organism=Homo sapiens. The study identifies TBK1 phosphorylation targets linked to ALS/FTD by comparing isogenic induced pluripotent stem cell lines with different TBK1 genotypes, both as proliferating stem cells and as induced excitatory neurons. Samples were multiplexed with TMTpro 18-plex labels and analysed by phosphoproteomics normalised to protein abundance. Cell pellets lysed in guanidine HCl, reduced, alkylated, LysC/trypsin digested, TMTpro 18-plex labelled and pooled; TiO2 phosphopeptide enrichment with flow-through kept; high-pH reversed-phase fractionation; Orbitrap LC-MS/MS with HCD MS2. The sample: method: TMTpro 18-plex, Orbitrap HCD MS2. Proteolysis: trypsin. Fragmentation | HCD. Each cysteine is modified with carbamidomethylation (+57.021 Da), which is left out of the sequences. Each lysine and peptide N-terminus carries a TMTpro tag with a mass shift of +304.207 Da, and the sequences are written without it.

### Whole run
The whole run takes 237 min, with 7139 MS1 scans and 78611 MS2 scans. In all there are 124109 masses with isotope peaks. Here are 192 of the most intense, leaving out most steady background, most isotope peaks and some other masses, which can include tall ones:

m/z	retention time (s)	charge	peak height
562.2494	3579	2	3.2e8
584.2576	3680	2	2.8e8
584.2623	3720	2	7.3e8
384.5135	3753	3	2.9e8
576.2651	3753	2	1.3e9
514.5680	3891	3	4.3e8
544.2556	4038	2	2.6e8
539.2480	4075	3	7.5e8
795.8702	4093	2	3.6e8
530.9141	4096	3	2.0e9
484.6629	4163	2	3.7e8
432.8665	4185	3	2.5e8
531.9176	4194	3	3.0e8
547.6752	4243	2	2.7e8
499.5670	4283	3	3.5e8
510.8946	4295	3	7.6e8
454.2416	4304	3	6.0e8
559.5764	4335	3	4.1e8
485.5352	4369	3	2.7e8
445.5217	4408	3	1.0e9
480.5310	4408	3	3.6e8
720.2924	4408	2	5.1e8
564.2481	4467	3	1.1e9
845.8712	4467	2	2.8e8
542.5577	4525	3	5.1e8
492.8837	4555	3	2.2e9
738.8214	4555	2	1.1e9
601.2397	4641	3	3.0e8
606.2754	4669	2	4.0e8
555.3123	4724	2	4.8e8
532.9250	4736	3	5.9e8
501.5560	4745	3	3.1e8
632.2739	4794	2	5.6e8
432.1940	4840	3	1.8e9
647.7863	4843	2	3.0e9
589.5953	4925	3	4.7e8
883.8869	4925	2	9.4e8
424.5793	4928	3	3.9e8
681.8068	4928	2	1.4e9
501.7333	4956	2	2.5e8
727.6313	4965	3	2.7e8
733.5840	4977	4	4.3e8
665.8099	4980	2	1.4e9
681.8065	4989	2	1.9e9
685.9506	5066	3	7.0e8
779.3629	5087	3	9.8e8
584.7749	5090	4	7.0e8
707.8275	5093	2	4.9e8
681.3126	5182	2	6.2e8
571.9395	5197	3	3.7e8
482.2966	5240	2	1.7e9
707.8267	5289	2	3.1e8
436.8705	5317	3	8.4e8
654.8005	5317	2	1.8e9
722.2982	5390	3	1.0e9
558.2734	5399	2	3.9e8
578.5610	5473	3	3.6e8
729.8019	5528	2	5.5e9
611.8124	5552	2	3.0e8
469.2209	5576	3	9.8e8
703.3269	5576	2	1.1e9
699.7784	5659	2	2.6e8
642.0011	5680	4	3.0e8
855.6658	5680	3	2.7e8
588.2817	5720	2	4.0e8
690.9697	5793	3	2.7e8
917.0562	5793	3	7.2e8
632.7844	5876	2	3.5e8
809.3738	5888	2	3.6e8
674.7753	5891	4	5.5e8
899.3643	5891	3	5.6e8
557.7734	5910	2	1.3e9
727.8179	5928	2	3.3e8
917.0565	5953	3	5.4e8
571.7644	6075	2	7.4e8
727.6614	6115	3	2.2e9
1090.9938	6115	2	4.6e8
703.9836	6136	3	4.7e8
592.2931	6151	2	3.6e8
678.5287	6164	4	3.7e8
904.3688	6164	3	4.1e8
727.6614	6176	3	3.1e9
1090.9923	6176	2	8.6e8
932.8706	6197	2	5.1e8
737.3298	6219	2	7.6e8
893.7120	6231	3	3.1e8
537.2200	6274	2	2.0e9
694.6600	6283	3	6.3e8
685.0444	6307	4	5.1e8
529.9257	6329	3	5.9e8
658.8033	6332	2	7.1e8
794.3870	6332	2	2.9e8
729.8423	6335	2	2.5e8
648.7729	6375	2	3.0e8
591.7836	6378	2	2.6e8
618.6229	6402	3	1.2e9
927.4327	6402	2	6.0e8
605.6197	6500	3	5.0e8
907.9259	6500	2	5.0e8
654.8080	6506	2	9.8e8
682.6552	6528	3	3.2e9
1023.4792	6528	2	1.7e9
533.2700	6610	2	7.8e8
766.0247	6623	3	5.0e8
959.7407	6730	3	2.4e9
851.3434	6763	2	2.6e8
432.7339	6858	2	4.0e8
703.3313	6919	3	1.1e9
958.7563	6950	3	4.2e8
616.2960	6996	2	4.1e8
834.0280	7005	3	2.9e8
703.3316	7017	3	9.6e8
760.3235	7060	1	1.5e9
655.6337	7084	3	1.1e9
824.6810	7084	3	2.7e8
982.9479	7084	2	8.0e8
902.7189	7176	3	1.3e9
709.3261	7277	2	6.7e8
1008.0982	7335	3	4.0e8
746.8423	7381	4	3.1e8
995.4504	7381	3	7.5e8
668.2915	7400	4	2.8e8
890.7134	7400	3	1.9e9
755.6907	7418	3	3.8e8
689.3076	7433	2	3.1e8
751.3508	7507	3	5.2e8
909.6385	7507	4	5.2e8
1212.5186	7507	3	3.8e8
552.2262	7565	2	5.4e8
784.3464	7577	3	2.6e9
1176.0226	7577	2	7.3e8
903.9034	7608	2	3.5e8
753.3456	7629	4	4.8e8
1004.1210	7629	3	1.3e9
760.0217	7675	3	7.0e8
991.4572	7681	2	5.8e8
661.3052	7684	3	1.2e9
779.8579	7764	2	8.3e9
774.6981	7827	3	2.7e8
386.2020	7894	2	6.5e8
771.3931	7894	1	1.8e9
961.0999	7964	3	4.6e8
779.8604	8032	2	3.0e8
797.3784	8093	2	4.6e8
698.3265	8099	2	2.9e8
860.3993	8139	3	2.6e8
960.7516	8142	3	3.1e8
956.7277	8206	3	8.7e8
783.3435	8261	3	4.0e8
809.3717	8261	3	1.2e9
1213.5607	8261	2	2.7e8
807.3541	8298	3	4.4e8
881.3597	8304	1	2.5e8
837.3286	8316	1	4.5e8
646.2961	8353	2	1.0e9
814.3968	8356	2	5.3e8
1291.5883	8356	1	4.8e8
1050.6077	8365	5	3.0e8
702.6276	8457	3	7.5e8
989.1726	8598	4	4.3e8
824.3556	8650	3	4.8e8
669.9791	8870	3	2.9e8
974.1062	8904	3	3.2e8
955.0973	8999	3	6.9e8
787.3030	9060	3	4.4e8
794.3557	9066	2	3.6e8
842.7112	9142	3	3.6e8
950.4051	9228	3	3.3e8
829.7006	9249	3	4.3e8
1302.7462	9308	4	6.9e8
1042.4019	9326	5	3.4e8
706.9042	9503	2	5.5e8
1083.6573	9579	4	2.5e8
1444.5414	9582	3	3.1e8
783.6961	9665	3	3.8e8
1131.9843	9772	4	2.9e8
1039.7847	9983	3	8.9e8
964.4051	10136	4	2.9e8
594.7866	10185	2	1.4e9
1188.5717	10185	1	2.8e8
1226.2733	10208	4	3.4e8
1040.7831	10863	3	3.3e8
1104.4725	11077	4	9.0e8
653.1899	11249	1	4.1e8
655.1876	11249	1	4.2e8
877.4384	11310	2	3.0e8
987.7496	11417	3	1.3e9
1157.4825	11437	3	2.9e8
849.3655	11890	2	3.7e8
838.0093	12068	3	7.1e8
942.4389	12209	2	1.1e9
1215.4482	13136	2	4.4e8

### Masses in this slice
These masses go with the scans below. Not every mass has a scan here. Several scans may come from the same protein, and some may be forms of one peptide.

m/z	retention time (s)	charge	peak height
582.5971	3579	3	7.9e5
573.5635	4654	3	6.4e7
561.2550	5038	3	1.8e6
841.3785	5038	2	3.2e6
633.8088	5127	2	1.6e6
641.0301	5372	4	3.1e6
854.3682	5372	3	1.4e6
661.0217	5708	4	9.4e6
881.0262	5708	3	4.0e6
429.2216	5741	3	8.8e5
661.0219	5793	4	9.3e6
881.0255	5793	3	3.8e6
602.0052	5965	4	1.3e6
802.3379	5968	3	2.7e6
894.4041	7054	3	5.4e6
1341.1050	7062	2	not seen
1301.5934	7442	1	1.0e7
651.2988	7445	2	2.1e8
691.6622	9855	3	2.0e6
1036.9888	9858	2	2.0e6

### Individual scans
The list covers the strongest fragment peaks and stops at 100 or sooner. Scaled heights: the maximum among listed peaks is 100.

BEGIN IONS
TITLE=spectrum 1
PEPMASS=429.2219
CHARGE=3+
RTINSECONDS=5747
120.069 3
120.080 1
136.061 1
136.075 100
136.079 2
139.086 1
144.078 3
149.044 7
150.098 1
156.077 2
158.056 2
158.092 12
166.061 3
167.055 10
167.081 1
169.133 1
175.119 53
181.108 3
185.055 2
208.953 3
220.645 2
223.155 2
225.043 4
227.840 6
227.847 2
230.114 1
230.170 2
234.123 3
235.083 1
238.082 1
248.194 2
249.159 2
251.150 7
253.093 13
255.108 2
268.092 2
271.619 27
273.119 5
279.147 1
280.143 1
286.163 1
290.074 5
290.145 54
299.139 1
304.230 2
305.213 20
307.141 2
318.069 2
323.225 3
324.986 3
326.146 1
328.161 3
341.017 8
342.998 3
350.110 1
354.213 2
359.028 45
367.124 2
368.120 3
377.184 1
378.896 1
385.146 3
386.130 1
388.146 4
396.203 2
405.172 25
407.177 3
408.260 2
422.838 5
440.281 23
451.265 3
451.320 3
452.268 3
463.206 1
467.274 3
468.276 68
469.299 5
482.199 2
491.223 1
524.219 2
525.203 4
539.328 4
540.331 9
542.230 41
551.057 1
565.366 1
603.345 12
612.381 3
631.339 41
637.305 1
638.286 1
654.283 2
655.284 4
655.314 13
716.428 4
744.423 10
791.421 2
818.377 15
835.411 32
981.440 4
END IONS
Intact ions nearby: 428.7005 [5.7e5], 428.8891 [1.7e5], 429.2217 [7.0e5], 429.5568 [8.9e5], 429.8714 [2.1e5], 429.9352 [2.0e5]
Annotation: y1 +R (175.119) | y2 +D (290.145) | y3 +D (405.172) | y4 +H (542.230) | y4^2+ (271.619) | y5 +L (655.314) | y5^2+ (328.161) | y6 +Y (818.377) | b1 +Y (468.276) | b2 +Y (631.339) | b3 +L (744.423) | y1-NH3 (158.092) | y2-NH3 (273.119) | y3-NH3 (388.146) | y4-H2O (524.219) | y4-NH3 (525.203) | y5-H2O (637.305) | y5-NH3 (638.286) | a1 (440.281) | a2 (603.345) | a3 (716.428) | internal LH-CO (223.155) | internal LH (251.150) | internal HD (253.093) | internal HDD (368.120) | Imm-Y (136.075) | cleaved tag (305.213)
Top candidate: YYLHDDR
Reliability: very strong
Protein: Thyroid hormone receptor-associated protein 3 (THRAP3, Q9Y2W1)

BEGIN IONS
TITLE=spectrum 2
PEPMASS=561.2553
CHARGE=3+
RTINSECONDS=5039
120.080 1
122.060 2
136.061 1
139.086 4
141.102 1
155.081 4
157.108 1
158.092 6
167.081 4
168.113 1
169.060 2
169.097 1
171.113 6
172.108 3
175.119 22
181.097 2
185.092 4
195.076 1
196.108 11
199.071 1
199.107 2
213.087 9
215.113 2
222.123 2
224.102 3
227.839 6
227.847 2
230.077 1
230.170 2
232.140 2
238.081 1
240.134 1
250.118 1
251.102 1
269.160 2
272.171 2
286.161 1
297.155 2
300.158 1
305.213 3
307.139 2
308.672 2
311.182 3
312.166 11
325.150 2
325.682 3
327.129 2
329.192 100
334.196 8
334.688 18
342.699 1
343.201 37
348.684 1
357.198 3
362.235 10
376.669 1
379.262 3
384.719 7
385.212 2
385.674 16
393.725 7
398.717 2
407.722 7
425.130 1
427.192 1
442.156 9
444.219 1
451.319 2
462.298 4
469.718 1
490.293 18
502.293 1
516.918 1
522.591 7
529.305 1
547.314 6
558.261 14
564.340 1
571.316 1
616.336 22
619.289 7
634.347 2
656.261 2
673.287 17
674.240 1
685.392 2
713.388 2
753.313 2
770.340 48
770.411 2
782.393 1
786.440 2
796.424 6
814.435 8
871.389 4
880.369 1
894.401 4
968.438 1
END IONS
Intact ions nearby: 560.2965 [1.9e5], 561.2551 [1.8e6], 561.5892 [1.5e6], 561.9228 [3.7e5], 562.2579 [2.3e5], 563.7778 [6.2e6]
Annotation: y1 +R (175.119) | y2 +G (232.140) | y3 +P (329.192) | y4 +D (444.219) | y5 +N (558.261) | y6 +D (673.287) | y7 +P (770.340) | y7^2+ (385.674) | y8 +T (871.389) | y9 +P (968.438) | b1 +G (362.235) | b2 +Q (490.293) | b3 +G (547.314) | y1-H2O (157.108) | y1-NH3 (158.092) | y2-NH3 (215.113) | y3-H2O (311.182) | y3-NH3 (312.166) | y4-NH3 (427.192) | y6-NH3 (656.261) | y7-NH3 (753.313) | y7-H2O^2+ (376.669) | b3-H2O (529.305) | b4-H3PO4 (616.336) | b5-H3PO4 (713.388) | b6-H3PO4 (814.435) | b6-H2O (894.401) | a2 (462.298) | internal PG (155.081) | internal PT-CO (171.113) | internal PT-H2O (181.097) | internal PD-CO (185.092) | internal PT (199.107) | internal PD (213.087) | internal DN (230.077) | internal PDN (327.129) | internal PDND (442.156) | cleaved tag (305.213)
Top candidate: GQGS[Phospho]PTPDNDPGR
Reliability: very strong
Protein: Zinc finger CCCH domain-containing protein 6 (ZC3H6, P61129)

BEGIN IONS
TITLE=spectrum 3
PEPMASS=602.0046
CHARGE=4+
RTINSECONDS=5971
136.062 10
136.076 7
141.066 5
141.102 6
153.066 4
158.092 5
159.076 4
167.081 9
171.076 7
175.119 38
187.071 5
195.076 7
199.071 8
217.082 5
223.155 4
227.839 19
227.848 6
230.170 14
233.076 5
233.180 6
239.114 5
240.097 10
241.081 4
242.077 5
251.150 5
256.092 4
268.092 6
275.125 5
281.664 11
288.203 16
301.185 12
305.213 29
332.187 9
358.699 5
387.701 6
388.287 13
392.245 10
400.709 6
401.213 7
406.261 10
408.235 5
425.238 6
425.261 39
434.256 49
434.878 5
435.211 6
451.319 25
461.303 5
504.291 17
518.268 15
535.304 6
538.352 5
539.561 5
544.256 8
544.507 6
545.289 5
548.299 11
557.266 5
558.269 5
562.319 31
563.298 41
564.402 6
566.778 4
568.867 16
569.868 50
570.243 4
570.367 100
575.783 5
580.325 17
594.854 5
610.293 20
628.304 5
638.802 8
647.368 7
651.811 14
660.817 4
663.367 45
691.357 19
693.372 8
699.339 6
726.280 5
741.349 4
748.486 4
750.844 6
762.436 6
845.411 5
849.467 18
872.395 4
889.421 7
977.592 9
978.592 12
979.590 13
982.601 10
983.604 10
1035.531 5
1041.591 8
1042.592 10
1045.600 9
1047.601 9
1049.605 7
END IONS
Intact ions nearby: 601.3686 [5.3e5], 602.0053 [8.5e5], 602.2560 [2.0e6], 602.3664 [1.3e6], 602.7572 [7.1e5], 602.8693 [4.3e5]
Annotation: y1 +R (175.119) | y2 +I (288.203) | y3 +H (425.261) | y4 +H (562.319) | y4^2+ (281.664) | y5 +T (663.367) | y5^2+ (332.187) | y6 +V (762.436) | y7 +S (849.467) | y7^2+ (425.238) | y9 +GE (1035.531) | y9^2+ (518.268) | y10^2+ +D (575.783) | b1 +E (434.256) | b2 +E (563.298) | b3 +Q (691.357) | y1-NH3 (158.092) | y3-NH3 (408.235) | y10-H2O^2+ (566.778) | y11-H3PO4^2+ (610.293) | y12-H3PO4^2+ (660.817) | b2-H2O (545.289) | b5-H3PO4 (889.421) | a1 (406.261) | a2 (535.304) | cleaved tag (305.213)
Top candidate: EEQT[Phospho]DTS[Phospho]DGESVTHHIR
Reliability: strong
Protein: Guanine nucleotide-binding protein-like 1 (GNL1, P36915)

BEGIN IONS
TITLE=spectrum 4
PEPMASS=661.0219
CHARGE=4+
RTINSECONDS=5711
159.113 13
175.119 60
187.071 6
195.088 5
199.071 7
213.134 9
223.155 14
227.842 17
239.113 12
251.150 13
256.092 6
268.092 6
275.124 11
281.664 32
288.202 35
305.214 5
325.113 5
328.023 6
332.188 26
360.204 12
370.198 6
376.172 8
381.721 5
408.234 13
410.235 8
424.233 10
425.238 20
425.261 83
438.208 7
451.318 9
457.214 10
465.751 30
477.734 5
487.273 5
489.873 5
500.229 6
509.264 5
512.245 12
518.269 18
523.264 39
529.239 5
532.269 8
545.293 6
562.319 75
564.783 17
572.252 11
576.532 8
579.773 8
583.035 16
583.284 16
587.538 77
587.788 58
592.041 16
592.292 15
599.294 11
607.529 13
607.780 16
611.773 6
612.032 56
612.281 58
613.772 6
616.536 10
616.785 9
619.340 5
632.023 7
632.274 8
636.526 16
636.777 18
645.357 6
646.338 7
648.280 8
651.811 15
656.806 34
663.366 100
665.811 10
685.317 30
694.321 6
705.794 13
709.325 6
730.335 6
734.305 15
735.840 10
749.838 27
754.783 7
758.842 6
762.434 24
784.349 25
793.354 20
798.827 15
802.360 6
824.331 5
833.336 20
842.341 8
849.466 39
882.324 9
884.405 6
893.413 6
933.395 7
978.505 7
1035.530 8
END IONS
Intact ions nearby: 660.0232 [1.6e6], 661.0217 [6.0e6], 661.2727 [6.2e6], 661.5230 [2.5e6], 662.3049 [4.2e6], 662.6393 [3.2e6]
Relative to scan 3, the neutral mass is about 236.07 Da heavier. Recurring here: scan 3's y4^2+, y5, y5^2+, y6, y7, y7^2+, y9 and y9^2+.
Annotation: y1 +R (175.119) | y2 +I (288.202) | y3 +H (425.261) | y3^2+ (213.134) | y4 +H (562.319) | y4^2+ (281.664) | y5 +T (663.366) | y5^2+ (332.188) | y6 +V (762.434) | y6^2+ (381.721) | y7 +S (849.466) | y7^2+ (425.238) | y8 +E (978.505) | y9 +G (1035.530) | y9^2+ (518.269) | b3^2+ +REE (360.204) | b4^2+ +Q (424.233) | b6^2+ +T[Phospho]D (572.252) | y3-NH3 (408.234) | y4-NH3 (545.293) | y5-H2O (645.357) | y5-NH3 (646.338) | y9-H2O^2+ (509.264) | b5-H3PO4^2+ (465.751) | b6-H3PO4^2+ (523.264) | b7-H3PO4^2+ (613.772) | b9-H3PO4^2+ (754.783) | parent-H3PO4^4+ (636.526) | internal GE (187.071) | internal HI-CO (223.155) | internal TH (239.113) | internal HI (251.150) | internal HH (275.124) | internal THH (376.172) | cleaved tag (305.214) | parent-H3PO4^4+ M+1 (636.777)
Top candidate: REEQT[Phospho]DT[Phospho]S[Phospho]DGESVTHHIR
Reliability: very strong
Protein: Guanine nucleotide-binding protein-like 1 (GNL1, P36915)

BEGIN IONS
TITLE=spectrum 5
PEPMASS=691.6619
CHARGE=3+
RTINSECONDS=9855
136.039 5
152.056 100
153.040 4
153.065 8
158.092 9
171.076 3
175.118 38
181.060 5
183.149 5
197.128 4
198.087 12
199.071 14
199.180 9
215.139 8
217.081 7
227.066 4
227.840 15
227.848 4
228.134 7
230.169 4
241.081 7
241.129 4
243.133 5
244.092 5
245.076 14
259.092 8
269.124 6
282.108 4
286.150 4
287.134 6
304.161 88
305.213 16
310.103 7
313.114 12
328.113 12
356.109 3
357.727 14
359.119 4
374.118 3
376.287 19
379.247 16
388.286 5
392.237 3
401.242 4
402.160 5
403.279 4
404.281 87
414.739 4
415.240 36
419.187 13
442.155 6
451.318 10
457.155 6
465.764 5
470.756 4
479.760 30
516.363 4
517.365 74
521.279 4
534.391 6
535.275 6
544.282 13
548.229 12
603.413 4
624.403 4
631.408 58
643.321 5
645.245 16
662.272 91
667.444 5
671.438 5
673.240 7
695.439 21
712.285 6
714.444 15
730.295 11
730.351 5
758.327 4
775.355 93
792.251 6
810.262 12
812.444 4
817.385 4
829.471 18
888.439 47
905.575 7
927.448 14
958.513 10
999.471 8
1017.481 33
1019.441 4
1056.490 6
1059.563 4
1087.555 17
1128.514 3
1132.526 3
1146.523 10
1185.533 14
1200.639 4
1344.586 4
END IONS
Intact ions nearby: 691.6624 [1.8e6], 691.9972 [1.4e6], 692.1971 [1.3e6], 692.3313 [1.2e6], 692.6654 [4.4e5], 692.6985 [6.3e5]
Annotation: y1 +R (175.118) | y2 +E (304.161) | y3 +D (419.187) | y4 +E (548.229) | y5 +N (662.272) | y6 +I (775.355) | y7 +L (888.439) | y8 +E (1017.481) | y9 +E (1146.523) | b1 +V (404.281) | b2 +L (517.365) | b3 +N (631.408) | b5 +T[Phospho]D (927.448) | b6 +E (1056.490) | b7 +E (1185.533) | y1-NH3 (158.092) | y2-H2O (286.150) | y2-NH3 (287.134) | y3-NH3 (402.160) | y5-NH3 (645.245) | y6-NH3 (758.327) | y8-H2O (999.471) | y9-H2O (1128.514) | y11-H3PO4 (1344.586) | b4-H3PO4 (714.444) | b5-H3PO4 (829.471) | b6-H3PO4 (958.513) | b7-H3PO4 (1087.555) | b8-H3PO4 (1200.639) | a1 (376.287) | a3 (603.413) | internal EL-CO (215.139) | internal DE-CO (217.081) | internal DE-H2O (227.066) | internal LN (228.134) | internal EE-H2O (241.081) | internal EL (243.133) | internal NE (244.092) | internal DE (245.076) | internal EE (259.092) | internal DEE-H2O (356.109) | internal NED (359.119) | internal DEE (374.118) | cleaved tag (305.213)
Top candidate: VLNT[Phospho]DEELINEDER
Reliability: very strong
Protein: Zinc finger CCCH domain-containing protein 6 (ZC3H6, P61129)

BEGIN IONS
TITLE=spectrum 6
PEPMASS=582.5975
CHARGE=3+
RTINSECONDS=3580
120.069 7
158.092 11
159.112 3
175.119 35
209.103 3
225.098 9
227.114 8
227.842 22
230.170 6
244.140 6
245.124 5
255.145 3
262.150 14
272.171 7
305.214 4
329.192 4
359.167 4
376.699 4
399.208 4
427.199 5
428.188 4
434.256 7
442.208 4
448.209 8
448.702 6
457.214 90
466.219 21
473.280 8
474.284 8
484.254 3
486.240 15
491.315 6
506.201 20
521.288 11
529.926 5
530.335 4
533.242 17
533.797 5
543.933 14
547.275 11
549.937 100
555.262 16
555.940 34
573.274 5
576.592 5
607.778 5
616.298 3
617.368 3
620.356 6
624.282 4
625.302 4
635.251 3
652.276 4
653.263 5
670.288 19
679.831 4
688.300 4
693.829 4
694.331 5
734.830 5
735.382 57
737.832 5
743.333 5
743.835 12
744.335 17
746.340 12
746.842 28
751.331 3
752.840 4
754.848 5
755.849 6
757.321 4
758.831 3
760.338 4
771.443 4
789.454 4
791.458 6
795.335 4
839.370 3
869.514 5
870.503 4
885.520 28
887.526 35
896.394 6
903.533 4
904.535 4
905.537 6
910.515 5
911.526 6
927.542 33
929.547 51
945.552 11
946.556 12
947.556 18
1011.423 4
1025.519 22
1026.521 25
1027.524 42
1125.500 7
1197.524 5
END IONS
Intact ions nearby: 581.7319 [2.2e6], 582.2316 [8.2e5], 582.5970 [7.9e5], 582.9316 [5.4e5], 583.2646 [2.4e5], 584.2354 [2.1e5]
Annotation: y1 +R (175.119) | y2 +S (262.150) | y3 +H (399.208) | y4 +S (486.240) | y8^2+ (506.201) | b1 +E (434.256) | b2 +S (521.288) | b3 +V (620.356) | b4 +D (735.382) | b7^2+ +SRD (547.275) | y1-NH3 (158.092) | y2-H2O (244.140) | y2-NH3 (245.124) | y5-H3PO4 (555.262) | y6-H3PO4 (670.288) | y8-H3PO4^2+ (457.214) | y11-H3PO4^2+ (607.778) | b9-H3PO4^2+ (625.302) | b10-H3PO4^2+ (693.829) | parent-H3PO4^3+ (549.937) | parent-H2O^3+ (576.592) | internal DSR (359.167) | cleaved tag (305.214) | b10-H3PO4^2+ M+1 (694.331)
Top candidate: ESVDSRDS[Phospho]SHSR
Reliability: weak
Other contenders: ESVDS[Phospho]RDSSHSR [very weak]
Protein: Thyroid hormone receptor-associated protein 3 (THRAP3, Q9Y2W1)

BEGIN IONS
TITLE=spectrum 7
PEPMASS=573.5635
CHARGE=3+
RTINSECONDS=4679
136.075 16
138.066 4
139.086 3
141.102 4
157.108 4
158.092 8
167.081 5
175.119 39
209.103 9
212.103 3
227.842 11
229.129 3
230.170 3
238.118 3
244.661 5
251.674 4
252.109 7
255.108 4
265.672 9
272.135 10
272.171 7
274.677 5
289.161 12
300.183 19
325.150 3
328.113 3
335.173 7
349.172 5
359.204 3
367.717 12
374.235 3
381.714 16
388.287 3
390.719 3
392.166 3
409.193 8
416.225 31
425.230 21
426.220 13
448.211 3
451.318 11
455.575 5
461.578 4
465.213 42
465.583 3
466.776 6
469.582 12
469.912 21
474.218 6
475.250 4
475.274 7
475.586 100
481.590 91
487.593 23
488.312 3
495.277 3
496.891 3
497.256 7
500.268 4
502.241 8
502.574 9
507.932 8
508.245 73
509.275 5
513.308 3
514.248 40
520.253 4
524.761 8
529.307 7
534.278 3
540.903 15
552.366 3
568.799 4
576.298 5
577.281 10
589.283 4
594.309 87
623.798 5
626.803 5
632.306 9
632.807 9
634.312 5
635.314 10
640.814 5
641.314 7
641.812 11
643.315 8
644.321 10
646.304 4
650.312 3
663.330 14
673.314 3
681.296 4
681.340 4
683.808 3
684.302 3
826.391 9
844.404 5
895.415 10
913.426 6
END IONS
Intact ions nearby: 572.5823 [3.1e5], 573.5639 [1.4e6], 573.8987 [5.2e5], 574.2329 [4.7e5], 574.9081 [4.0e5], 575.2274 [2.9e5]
Annotation: y1 +R (175.119) | y2 +N (289.161) | y3 +H (426.220) | y4 +A (497.256) | y5 +P (594.309) | y1-H2O (157.108) | y1-NH3 (158.092) | y2-NH3 (272.135) | y3-NH3 (409.193) | y5-NH3 (577.281) | y6-H3PO4 (663.330) | y7-H3PO4 (826.391) | b2-H3PO4^2+ (265.672) | b3-H3PO4^2+ (349.172) | parent-H3PO4^3+ (540.903) | Imm-Y (136.075)
Top candidate: S[Phospho]RS[Phospho]YS[Phospho]PAHNR
Reliability: moderate
Other contenders: S[Phospho]RS[Phospho]Y[Phospho]SPAHNR [very weak]; S[Phospho]RSY[Phospho]S[Phospho]PAHNR [very weak]
Protein: Thyroid hormone receptor-associated protein 3 (THRAP3, Q9Y2W1)

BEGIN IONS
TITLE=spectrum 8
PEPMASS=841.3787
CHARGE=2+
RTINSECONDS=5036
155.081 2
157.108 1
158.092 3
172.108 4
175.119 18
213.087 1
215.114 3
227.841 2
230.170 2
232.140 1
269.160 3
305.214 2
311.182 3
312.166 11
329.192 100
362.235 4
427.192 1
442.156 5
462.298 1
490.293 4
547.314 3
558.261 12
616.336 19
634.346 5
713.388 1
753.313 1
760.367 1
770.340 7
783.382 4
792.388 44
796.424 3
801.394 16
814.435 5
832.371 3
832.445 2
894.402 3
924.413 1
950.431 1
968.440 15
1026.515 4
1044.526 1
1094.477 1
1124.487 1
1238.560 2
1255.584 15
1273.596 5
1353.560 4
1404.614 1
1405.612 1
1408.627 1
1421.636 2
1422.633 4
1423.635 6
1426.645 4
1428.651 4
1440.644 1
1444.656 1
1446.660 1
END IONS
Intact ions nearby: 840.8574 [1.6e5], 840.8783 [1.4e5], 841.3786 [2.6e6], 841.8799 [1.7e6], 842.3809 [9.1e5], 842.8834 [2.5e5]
Same neutral mass as scan 2, in a different charge state and at about the same time. The peaks in common include that scan's b2, b3, y1, y2, y3, y5, y7 and y9.
Annotation: y1 +R (175.119) | y2 +G (232.140) | y3 +P (329.192) | y5 +ND (558.261) | y7 +PD (770.340) | y9 +PT (968.440) | b1 +G (362.235) | b2 +Q (490.293) | b3 +G (547.314) | b8 (1124.487) | b10 +ND (1353.560) | y1-H2O (157.108) | y1-NH3 (158.092) | y2-NH3 (215.114) | y3-H2O (311.182) | y3-NH3 (312.166) | y4-NH3 (427.192) | y7-NH3 (753.313) | y9-H2O (950.431) | y11-H3PO4 (1094.477) | b4-H3PO4 (616.336) | b5-H3PO4 (713.388) | b6-H3PO4 (814.435) | b6-H2O (894.402) | b8-H3PO4 (1026.515) | b10-H3PO4 (1255.584) | a2 (462.298) | parent-H3PO4^2+ (792.388) | parent-H2O^2+ (832.371) | internal PG (155.081) | internal PD (213.087) | internal PDND (442.156) | cleaved tag (305.214)
Top candidate: GQGS[Phospho]PTPDNDPGR
Reliability: very strong
Protein: Zinc finger CCCH domain-containing protein 6 (ZC3H6, P61129)

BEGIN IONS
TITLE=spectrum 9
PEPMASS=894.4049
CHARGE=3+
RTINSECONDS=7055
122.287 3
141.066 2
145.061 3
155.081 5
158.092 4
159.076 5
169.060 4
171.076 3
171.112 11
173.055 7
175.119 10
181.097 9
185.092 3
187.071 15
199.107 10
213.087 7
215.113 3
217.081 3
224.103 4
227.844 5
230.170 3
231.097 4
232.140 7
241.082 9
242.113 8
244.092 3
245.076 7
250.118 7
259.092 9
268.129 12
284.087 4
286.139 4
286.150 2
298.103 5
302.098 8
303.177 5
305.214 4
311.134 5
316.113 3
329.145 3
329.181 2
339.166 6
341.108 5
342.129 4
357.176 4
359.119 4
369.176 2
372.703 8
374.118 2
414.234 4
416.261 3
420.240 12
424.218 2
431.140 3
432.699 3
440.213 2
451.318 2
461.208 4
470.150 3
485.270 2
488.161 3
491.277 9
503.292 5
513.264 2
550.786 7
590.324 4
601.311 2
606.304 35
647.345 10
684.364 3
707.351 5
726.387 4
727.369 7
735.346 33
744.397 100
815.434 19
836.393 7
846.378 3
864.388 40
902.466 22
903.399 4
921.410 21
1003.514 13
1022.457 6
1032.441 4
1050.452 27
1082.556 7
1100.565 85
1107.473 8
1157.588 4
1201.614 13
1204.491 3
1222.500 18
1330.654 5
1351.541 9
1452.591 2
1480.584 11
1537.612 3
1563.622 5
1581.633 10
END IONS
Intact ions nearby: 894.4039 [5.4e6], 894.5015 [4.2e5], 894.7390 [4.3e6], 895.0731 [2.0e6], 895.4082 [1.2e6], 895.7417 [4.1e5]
Annotation: y1 +R (175.119) | y2 +G (232.140) | y3 +A (303.177) | y4 +L (416.261) | y5 +S (503.292) | y6 +S (590.324) | y7 +G (647.345) | y8 +P (744.397) | y8^2+ (372.703) | y9 +A (815.434) | y10 +S (902.466) | y11 +T (1003.514) | y12 +P (1100.565) | y12^2+ (550.786) | y13 +T (1201.614) | y13^2+ (601.311) | y14 +E (1330.654) | b1 +D (420.240) | b2 +A (491.277) | b3 +D (606.304) | b4 +E (735.346) | b5 +E (864.388) | b6 +G (921.410) | b7 +E (1050.452) | b8 +G (1107.473) | b9 +D (1222.500) | b10 +E (1351.541) | b11 +E (1480.584) | b12 +T (1581.633) | y1-NH3 (158.092) | y2-NH3 (215.113) | y3-NH3 (286.150) | y8-H2O (726.387) | y8-NH3 (727.369) | y12-H2O (1082.556) | b5-H2O (846.378) | b6-H2O (903.399) | b7-H2O (1032.441) | b9-H2O (1204.491) | b12-H2O (1563.622) | a4 (707.351) | a5 (836.393) | a7 (1022.457) | a11 (1452.591) | internal SA-H2O (141.066) | internal GS (145.061) | internal PG (155.081) | internal SA (159.076) | internal TP-CO (171.112) | internal GD (173.055) | internal TP-H2O (181.097) | internal AD (187.071) | internal TP (199.107) | internal ET-H2O (213.087) | internal DE-CO (217.081) | internal PGS-H2O (224.103) | internal ET (231.097) | internal EE-H2O (241.082) | internal PGS (242.113) | internal GEG (244.092) | internal DE (245.076) | internal EE (259.092) | internal PTS-H2O (268.129) | internal EGD-H2O (284.087) | internal PTS (286.139) | internal ADE-H2O (298.103) | internal EGD (302.098) | internal ADE (316.113) | internal PGSS (329.145) | internal SLAG (329.181) | internal PTSA (357.176) | internal GEGD (359.119) | internal DEE (374.118) | internal DEEG (431.140) | internal PGSSLA (513.264) | cleaved tag (305.214)
Top candidate: DADEEGEGDEETPTSAPGSSLAGR
Reliability: very strong
Protein: Guanine nucleotide-binding protein-like 1 (GNL1, P36915)

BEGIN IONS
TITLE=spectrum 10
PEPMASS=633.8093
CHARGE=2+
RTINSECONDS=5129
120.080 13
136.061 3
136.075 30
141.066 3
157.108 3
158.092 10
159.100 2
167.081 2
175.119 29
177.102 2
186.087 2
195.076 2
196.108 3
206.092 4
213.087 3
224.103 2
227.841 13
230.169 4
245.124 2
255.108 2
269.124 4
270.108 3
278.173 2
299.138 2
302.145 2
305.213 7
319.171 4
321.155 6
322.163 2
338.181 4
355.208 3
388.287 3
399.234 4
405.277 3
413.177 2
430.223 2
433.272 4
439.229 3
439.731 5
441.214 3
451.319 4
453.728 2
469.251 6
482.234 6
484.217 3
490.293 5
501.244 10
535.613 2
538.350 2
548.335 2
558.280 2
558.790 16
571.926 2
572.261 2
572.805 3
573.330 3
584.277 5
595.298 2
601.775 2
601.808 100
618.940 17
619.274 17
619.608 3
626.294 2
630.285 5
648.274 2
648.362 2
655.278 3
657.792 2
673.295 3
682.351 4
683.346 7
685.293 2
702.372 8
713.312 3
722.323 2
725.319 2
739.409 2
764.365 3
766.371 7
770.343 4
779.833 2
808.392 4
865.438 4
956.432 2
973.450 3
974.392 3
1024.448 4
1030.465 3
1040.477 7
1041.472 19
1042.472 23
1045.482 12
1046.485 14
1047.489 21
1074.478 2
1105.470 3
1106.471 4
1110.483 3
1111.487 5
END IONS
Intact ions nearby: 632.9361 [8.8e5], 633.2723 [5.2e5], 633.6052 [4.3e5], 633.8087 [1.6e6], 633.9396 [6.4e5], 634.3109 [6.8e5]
Annotation: y1 +R (175.119) | y2 +Y (338.181) | y3 +Y (501.244) | y4 +E (630.285) | b1 +Q (433.272) | b2 +G (490.293) | b4 +M[Oxidation]E (766.371) | y1-H2O (157.108) | y1-NH3 (158.092) | y2-NH3 (321.155) | y3-NH3 (484.217) | y6-CH4SO (770.343) | b3-CH4SO (573.330) | b4-CH4SO (702.372) | b5-CH4SO (865.438) | b6-H2O (1074.478) | a1 (405.277) | parent-CH4SO^2+ (601.808) | Imm-Y (136.075) | cleaved tag (305.213)
Top candidate: QGM[Oxidation]EYYR
Reliability: very strong
Protein: Acylamino-acid-releasing enzyme (APEH, P13798)

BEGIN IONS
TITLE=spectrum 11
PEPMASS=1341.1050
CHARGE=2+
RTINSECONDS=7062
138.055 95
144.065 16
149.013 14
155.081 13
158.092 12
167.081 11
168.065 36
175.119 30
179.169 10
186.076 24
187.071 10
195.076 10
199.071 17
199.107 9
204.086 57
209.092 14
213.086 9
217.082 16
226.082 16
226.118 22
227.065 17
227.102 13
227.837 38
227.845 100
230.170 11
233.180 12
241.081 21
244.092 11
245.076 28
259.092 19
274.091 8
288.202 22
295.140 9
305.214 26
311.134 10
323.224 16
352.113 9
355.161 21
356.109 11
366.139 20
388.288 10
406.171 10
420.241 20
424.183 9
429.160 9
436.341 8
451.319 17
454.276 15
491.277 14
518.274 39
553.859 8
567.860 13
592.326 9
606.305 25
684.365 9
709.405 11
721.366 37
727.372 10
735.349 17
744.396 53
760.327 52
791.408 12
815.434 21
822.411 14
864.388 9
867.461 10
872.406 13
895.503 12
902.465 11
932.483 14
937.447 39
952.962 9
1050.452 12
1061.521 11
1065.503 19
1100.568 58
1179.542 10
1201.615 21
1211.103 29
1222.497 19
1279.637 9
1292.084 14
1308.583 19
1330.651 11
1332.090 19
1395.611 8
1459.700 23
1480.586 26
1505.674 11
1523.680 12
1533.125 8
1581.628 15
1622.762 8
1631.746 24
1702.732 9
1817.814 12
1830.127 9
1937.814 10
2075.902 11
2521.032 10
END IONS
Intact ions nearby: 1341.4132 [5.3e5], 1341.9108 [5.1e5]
The same neutral mass as scan 9, in a different charge state and at about the same time. Shared peaks include that scan's b12, y1, y8, y9, y10, y12, y13 and y14.
Annotation: y1 +R (175.119) | y8 (744.396) | y9 +A (815.434) | y10 +S (902.465) | y12 +PT (1100.568) | y13 +T (1201.615) | y14 +E (1330.651) | y15 +E (1459.700) | y17 +GD (1631.746) | y19 +GE (1817.814) | y21 +EE (2075.902) | b1 +D (420.241) | b2 +A (491.277) | b3 +D (606.305) | b4 +E (735.349) | b5 +E (864.388) | b7 +GE (1050.452) | b9 +GD (1222.497) | b11 +EE (1480.586) | b12 +T (1581.628) | b16 (1937.814) | y1-NH3 (158.092) | y8-NH3 (727.372) | parent-H2O^2+ (1332.090) | internal GEG-H2O (226.082) | internal APG (226.118) | internal GEG (244.092) | cleaved tag (305.214)
Top candidate: DADEEGEGDEETPTSAPGSSLAGR
Reliability: very strong
Protein: Guanine nucleotide-binding protein-like 1 (GNL1, P36915)

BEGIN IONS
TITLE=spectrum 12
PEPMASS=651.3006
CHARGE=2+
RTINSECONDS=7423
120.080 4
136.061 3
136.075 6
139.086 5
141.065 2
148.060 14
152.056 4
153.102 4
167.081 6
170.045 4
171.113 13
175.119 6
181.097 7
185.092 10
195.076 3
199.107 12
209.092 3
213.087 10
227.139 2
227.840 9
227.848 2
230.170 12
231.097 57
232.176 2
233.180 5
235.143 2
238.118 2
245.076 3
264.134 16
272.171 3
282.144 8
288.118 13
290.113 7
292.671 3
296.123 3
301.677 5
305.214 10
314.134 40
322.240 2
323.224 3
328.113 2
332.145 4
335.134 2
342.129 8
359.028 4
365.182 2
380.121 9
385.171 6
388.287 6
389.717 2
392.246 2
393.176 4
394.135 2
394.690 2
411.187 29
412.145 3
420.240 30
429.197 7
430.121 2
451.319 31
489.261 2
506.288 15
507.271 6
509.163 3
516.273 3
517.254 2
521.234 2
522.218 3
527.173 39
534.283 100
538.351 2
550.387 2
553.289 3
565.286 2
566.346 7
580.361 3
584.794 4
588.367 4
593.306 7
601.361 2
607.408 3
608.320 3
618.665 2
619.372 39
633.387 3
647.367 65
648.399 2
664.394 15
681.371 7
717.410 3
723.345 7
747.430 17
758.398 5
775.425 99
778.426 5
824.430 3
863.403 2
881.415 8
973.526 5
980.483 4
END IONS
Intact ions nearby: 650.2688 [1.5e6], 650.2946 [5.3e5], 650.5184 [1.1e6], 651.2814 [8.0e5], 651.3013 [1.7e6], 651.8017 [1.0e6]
Annotation: y1 +E (148.060) | y3 +TT[Phospho] (430.121) | y4 +P (527.173) | b1 +D (420.240) | b2 +N (534.283) | b3 +I (647.367) | b4 +Q (775.425) | b6 +PT (973.526) | y2-H3PO4 (231.097) | y3-H3PO4 (332.145) | y4-H3PO4 (429.197) | y4-H2O (509.163) | b2-H2O (516.273) | b2-NH3 (517.254) | b4-NH3 (758.398) | a1 (392.246) | a2 (506.288) | a3 (619.372) | a4 (747.430) | internal PT-CO (171.113) | internal PT-H2O (181.097) | internal PT (199.107) | internal PTT[Phospho] (380.121) | cleaved tag (305.214)
Top candidate: DNIQPTT[Phospho]E
Reliability: very strong
Protein: Thyroid hormone receptor-associated protein 3 (THRAP3, Q9Y2W1)

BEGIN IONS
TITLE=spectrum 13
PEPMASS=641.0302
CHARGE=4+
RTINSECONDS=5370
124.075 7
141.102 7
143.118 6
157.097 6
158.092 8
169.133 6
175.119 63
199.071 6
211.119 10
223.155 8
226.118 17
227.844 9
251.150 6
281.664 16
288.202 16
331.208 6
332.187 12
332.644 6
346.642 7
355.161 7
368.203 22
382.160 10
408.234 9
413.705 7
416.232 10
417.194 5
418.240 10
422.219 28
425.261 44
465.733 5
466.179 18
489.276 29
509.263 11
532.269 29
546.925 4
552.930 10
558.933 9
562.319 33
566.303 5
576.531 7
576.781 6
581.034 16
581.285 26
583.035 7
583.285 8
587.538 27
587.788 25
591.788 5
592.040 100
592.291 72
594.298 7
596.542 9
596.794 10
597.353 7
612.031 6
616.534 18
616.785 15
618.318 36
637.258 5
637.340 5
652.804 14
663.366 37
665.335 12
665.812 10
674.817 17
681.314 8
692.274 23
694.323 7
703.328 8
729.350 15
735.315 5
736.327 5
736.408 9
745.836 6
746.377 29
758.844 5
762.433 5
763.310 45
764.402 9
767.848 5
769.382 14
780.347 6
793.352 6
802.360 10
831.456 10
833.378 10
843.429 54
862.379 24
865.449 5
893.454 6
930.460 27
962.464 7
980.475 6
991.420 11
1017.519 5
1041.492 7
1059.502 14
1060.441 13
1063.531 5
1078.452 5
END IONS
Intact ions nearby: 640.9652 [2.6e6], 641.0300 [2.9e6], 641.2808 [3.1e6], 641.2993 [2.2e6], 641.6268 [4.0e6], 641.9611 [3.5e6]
Compared with scan 4, this peptide measures about 79.97 Da lighter. The peaks in common include scan 4's y1, y2, y3, y4, y4^2+, y5, y5^2+ and y6. Moved by the same mass, divided by the ion's charge: scan 4's b6^2+ to 532.269.
Annotation: y1 +R (175.119) | y2 +I (288.202) | y3 +H (425.261) | y4 +H (562.319) | y4^2+ (281.664) | y5 +T (663.366) | y5^2+ (332.187) | y6 +V (762.433) | b6 (1063.531) | b6^2+ (532.269) | y1-NH3 (158.092) | y3-NH3 (408.234) | y7-H3PO4 (831.456) | y7-H3PO4^2+ (416.232) | y9-H3PO4 (1017.519) | y9-H3PO4^2+ (509.263) | b9-H3PO4^2+ (674.817) | b10-H3PO4^2+ (703.328) | b11-H3PO4^2+ (767.848) | parent-H3PO4^4+ (616.534) | parent-H3PO4^4+ M+1 (616.785)
Top candidate: REEQTDTS[Phospho]DGES[Phospho]VTHHIR
Reliability: moderate
Other contenders: REEQTDT[Phospho]SDGES[Phospho]VTHHIR [very weak]
Protein: Guanine nucleotide-binding protein-like 1 (GNL1, P36915)

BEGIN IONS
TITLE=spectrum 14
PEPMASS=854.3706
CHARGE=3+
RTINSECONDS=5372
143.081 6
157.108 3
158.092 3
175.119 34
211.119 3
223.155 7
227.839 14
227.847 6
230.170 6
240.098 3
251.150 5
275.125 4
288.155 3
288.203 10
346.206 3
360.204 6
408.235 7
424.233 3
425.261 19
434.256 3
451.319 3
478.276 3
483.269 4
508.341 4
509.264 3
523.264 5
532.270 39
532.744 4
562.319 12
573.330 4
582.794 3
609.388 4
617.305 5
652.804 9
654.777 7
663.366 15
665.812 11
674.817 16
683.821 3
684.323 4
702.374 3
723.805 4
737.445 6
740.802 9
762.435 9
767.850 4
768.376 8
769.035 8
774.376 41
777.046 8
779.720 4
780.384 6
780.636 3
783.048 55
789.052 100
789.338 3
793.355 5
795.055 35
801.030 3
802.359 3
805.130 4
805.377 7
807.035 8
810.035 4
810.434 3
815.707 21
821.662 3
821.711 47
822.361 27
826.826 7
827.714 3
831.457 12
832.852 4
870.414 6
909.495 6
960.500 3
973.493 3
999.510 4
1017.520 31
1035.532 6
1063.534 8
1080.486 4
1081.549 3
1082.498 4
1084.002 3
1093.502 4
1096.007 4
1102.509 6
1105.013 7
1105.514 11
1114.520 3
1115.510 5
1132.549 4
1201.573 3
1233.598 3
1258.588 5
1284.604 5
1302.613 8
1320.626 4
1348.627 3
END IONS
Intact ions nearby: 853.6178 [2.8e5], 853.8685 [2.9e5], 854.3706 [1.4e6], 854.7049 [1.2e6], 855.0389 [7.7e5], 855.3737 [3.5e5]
Against scan 4, this peptide measures about 79.97 Da lighter. The peaks in common include scan 4's b3^2+, b4^2+, y1, y2, y3, y4, y5 and y6. Shifted by that mass, divided by the ion's charge: that scan's b6^2+ to 532.270.
Annotation: y1 +R (175.119) | y2 +I (288.203) | y3 +H (425.261) | y4 +H (562.319) | y5 +T (663.366) | y6 +V (762.435) | b3^2+ +REE (360.204) | b4^2+ +Q (424.233) | b6 +TD (1063.534) | b6^2+ (532.270) | b7^2+ +T (582.794) | b9^2+ +S[Phospho]D (723.805) | y1-H2O (157.108) | y1-NH3 (158.092) | y3-NH3 (408.235) | y7-H3PO4 (831.457) | y8-H3PO4 (960.500) | y9-H3PO4 (1017.520) | y9-H3PO4^2+ (509.264) | y10-H3PO4 (1132.549) | b2-NH3 (573.330) | b3-NH3 (702.374) | b6-H2O^2+ (523.264) | b8-H3PO4 (1233.598) | b8-H3PO4^2+ (617.305) | b9-H3PO4 (1348.627) | b9-H3PO4^2+ (674.817) | b11-H3PO4^2+ (767.850) | a6 (1035.532) | parent-H3PO4^3+ (821.711)
Top candidate: REEQTDTS[Phospho]DGES[Phospho]VTHHIR
Reliability: moderate
Other contenders: REEQTDT[Phospho]SDGES[Phospho]VTHHIR [very weak]; REEQT[Phospho]DTSDGES[Phospho]VTHHIR [very weak]
Protein: Guanine nucleotide-binding protein-like 1 (GNL1, P36915)
Apparently also in the isolation window: ERDEDDEDGDGDGDGATGK, charge 3, m/z 854.38; its peaks: y1 (451.319) | y2 (508.341) | y3 (609.388) | y5 (737.445) | y7 (909.495) | y9 (1081.549)

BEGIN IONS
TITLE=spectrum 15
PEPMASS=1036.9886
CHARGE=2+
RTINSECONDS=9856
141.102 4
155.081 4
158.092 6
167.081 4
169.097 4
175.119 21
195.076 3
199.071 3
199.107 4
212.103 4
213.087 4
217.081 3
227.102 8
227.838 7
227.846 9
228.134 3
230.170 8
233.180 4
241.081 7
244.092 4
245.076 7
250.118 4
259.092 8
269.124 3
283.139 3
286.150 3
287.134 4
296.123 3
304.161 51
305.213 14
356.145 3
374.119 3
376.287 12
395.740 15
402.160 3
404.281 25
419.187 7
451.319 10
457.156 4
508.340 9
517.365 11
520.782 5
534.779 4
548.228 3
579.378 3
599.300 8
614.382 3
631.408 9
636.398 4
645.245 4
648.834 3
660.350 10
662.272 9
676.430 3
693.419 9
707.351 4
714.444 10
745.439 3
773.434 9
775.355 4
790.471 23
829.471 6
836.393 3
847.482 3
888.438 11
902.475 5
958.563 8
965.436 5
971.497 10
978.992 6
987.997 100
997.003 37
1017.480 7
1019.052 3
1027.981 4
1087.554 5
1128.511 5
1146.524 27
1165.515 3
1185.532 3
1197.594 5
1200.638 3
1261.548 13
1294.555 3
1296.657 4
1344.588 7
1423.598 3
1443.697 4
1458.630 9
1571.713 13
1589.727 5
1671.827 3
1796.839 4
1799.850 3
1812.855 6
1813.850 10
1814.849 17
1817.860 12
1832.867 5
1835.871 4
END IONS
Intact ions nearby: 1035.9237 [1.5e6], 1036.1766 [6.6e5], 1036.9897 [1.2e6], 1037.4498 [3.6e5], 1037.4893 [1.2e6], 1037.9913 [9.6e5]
The same neutral mass as scan 5, in a different charge state and at about the same time. Recurring here: that scan's y2, y3, y4, y5, y6, y7, y8 and y9.
Annotation: y1 +R (175.119) | y2 +E (304.161) | y3 +D (419.187) | y4 +E (548.228) | y5 +N (662.272) | y6 +I (775.355) | y7 +L (888.438) | y8 +E (1017.480) | y9 +E (1146.524) | y10 +D (1261.548) | b1 +V (404.281) | b2 +L (517.365) | b3 +N (631.408) | b7 (1185.532) | y1-NH3 (158.092) | y2-H2O (286.150) | y2-NH3 (287.134) | y3-NH3 (402.160) | y5-NH3 (645.245) | y9-H2O (1128.511) | y11-H3PO4 (1344.588) | y12-H3PO4 (1458.630) | y13-H3PO4 (1571.713) | b3-NH3 (614.382) | b4-H3PO4 (714.444) | b5-H3PO4 (829.471) | b7-H3PO4 (1087.554) | b8-H3PO4 (1200.638) | b12-H3PO4 (1671.827) | a1 (376.287) | parent-H3PO4^2+ (987.997) | parent-H2O^2+ (1027.981) | internal DE-CO (217.081) | internal LN (228.134) | internal EE-H2O (241.081) | internal NE (244.092) | internal DE (245.076) | internal EE (259.092) | internal DEE (374.119) | cleaved tag (305.213)
Top candidate: VLNT[Phospho]DEELINEDER
Reliability: very strong
Protein: Zinc finger CCCH domain-containing protein 6 (ZC3H6, P61129)

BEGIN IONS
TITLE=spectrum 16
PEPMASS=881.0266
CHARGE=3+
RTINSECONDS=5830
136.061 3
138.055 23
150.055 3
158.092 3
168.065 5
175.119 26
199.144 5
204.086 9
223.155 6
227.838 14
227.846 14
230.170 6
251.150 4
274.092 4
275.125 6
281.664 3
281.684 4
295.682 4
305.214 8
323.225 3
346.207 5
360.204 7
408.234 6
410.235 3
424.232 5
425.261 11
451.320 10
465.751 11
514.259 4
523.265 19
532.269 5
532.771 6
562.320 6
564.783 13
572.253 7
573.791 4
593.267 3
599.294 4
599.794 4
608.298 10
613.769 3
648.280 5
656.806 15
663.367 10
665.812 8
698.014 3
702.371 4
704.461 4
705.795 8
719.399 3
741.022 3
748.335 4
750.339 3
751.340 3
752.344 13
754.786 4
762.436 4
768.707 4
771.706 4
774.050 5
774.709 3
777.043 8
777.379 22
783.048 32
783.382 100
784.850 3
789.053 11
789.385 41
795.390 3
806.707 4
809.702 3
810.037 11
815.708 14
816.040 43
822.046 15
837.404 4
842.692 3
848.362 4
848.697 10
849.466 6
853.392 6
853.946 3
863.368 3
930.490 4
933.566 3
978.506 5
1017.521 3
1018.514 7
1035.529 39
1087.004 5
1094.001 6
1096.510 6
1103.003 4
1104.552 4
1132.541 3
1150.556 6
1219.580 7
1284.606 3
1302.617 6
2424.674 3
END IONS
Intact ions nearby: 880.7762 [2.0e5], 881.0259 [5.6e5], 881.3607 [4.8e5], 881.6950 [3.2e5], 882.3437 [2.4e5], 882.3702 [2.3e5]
Same neutral mass as scan 4, at another charge, but 2 min later. The peaks in common include that scan's y3, y4, y4^2+, y5, y6, y7, y8 and y9.
Annotation: y1 +R (175.119) | y3 +HI (425.261) | y4 +H (562.320) | y4^2+ (281.664) | y5 +T (663.367) | y6 +V (762.436) | y7 +S (849.466) | y8 +E (978.506) | y9 +G (1035.529) | y10 +D (1150.556) | b2^2+ +RE (295.682) | b3 +E (719.399) | b3^2+ (360.204) | b4^2+ +Q (424.232) | b6^2+ +T[Phospho]D (572.253) | y1-NH3 (158.092) | y3-NH3 (408.234) | y9-H2O (1017.521) | y9-NH3 (1018.514) | y10-H2O (1132.541) | y11-H3PO4 (1219.580) | b3-NH3 (702.371) | b5-H3PO4 (930.490) | b5-H3PO4^2+ (465.751) | b6-H3PO4^2+ (523.265) | b7-H3PO4^2+ (613.769) | b9-H3PO4^2+ (754.786) | parent-H3PO4^3+ (848.362) | cleaved tag (305.214) | parent-H3PO4^3+ M+1 (848.697)
Top candidate: REEQT[Phospho]DT[Phospho]S[Phospho]DGESVTHHIR
Reliability: very strong
Protein: Guanine nucleotide-binding protein-like 1 (GNL1, P36915)

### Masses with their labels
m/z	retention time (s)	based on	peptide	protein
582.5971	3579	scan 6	ESVDSRDS[Phospho]SHSR (site uncertain)	THRAP3
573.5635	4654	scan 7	S[Phospho]RS[Phospho]YS[Phospho]PAHNR (site uncertain)	THRAP3
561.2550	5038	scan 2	GQGS[Phospho]PTPDNDPGR	ZC3H6
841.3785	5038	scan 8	GQGS[Phospho]PTPDNDPGR	ZC3H6
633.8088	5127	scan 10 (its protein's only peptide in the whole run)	QGM[Oxidation]EYYR	APEH (rests on one peptide)
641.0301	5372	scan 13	REEQTDTS[Phospho]DGES[Phospho]VTHHIR (site uncertain)	GNL1
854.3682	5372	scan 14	REEQTDTS[Phospho]DGES[Phospho]VTHHIR (site uncertain)	GNL1
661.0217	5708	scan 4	REEQT[Phospho]DT[Phospho]S[Phospho]DGESVTHHIR	GNL1
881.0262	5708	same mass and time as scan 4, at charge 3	REEQT[Phospho]DT[Phospho]S[Phospho]DGESVTHHIR	GNL1
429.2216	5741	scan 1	YYLHDDR	THRAP3
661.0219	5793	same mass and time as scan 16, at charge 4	REEQT[Phospho]DT[Phospho]S[Phospho]DGESVTHHIR	GNL1
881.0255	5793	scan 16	REEQT[Phospho]DT[Phospho]S[Phospho]DGESVTHHIR	GNL1
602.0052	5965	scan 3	EEQT[Phospho]DTS[Phospho]DGESVTHHIR	GNL1
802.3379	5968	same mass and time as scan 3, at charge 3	EEQT[Phospho]DTS[Phospho]DGESVTHHIR	GNL1
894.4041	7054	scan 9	DADEEGEGDEETPTSAPGSSLAGR	GNL1
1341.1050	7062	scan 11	DADEEGEGDEETPTSAPGSSLAGR	GNL1
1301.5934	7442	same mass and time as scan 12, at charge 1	DNIQPTT[Phospho]E	THRAP3
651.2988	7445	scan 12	DNIQPTT[Phospho]E	THRAP3
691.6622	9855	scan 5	VLNT[Phospho]DEELINEDER	ZC3H6
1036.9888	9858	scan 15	VLNT[Phospho]DEELINEDER	ZC3H6

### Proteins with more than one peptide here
- Scans 1, 6, 7 and 12: 4 peptides of Thyroid hormone receptor-associated protein 3 (THRAP3, Q9Y2W1). These scans cover residues 51-60, 739-750, 880-886 and 948-955 of its 955 residues.
- Scans 2, 5, 8 and 15: 2 peptides of Zinc finger CCCH domain-containing protein 6 (ZC3H6, P61129). These scans cover residues 363-376 and 1155-1167 of its 1189 residues.
- Scans 3, 4, 9, 11, 13, 14 and 16: 3 peptides of Guanine nucleotide-binding protein-like 1 (GNL1, P36915). These scans cover residues 44-61 and 573-596 of its 607 residues.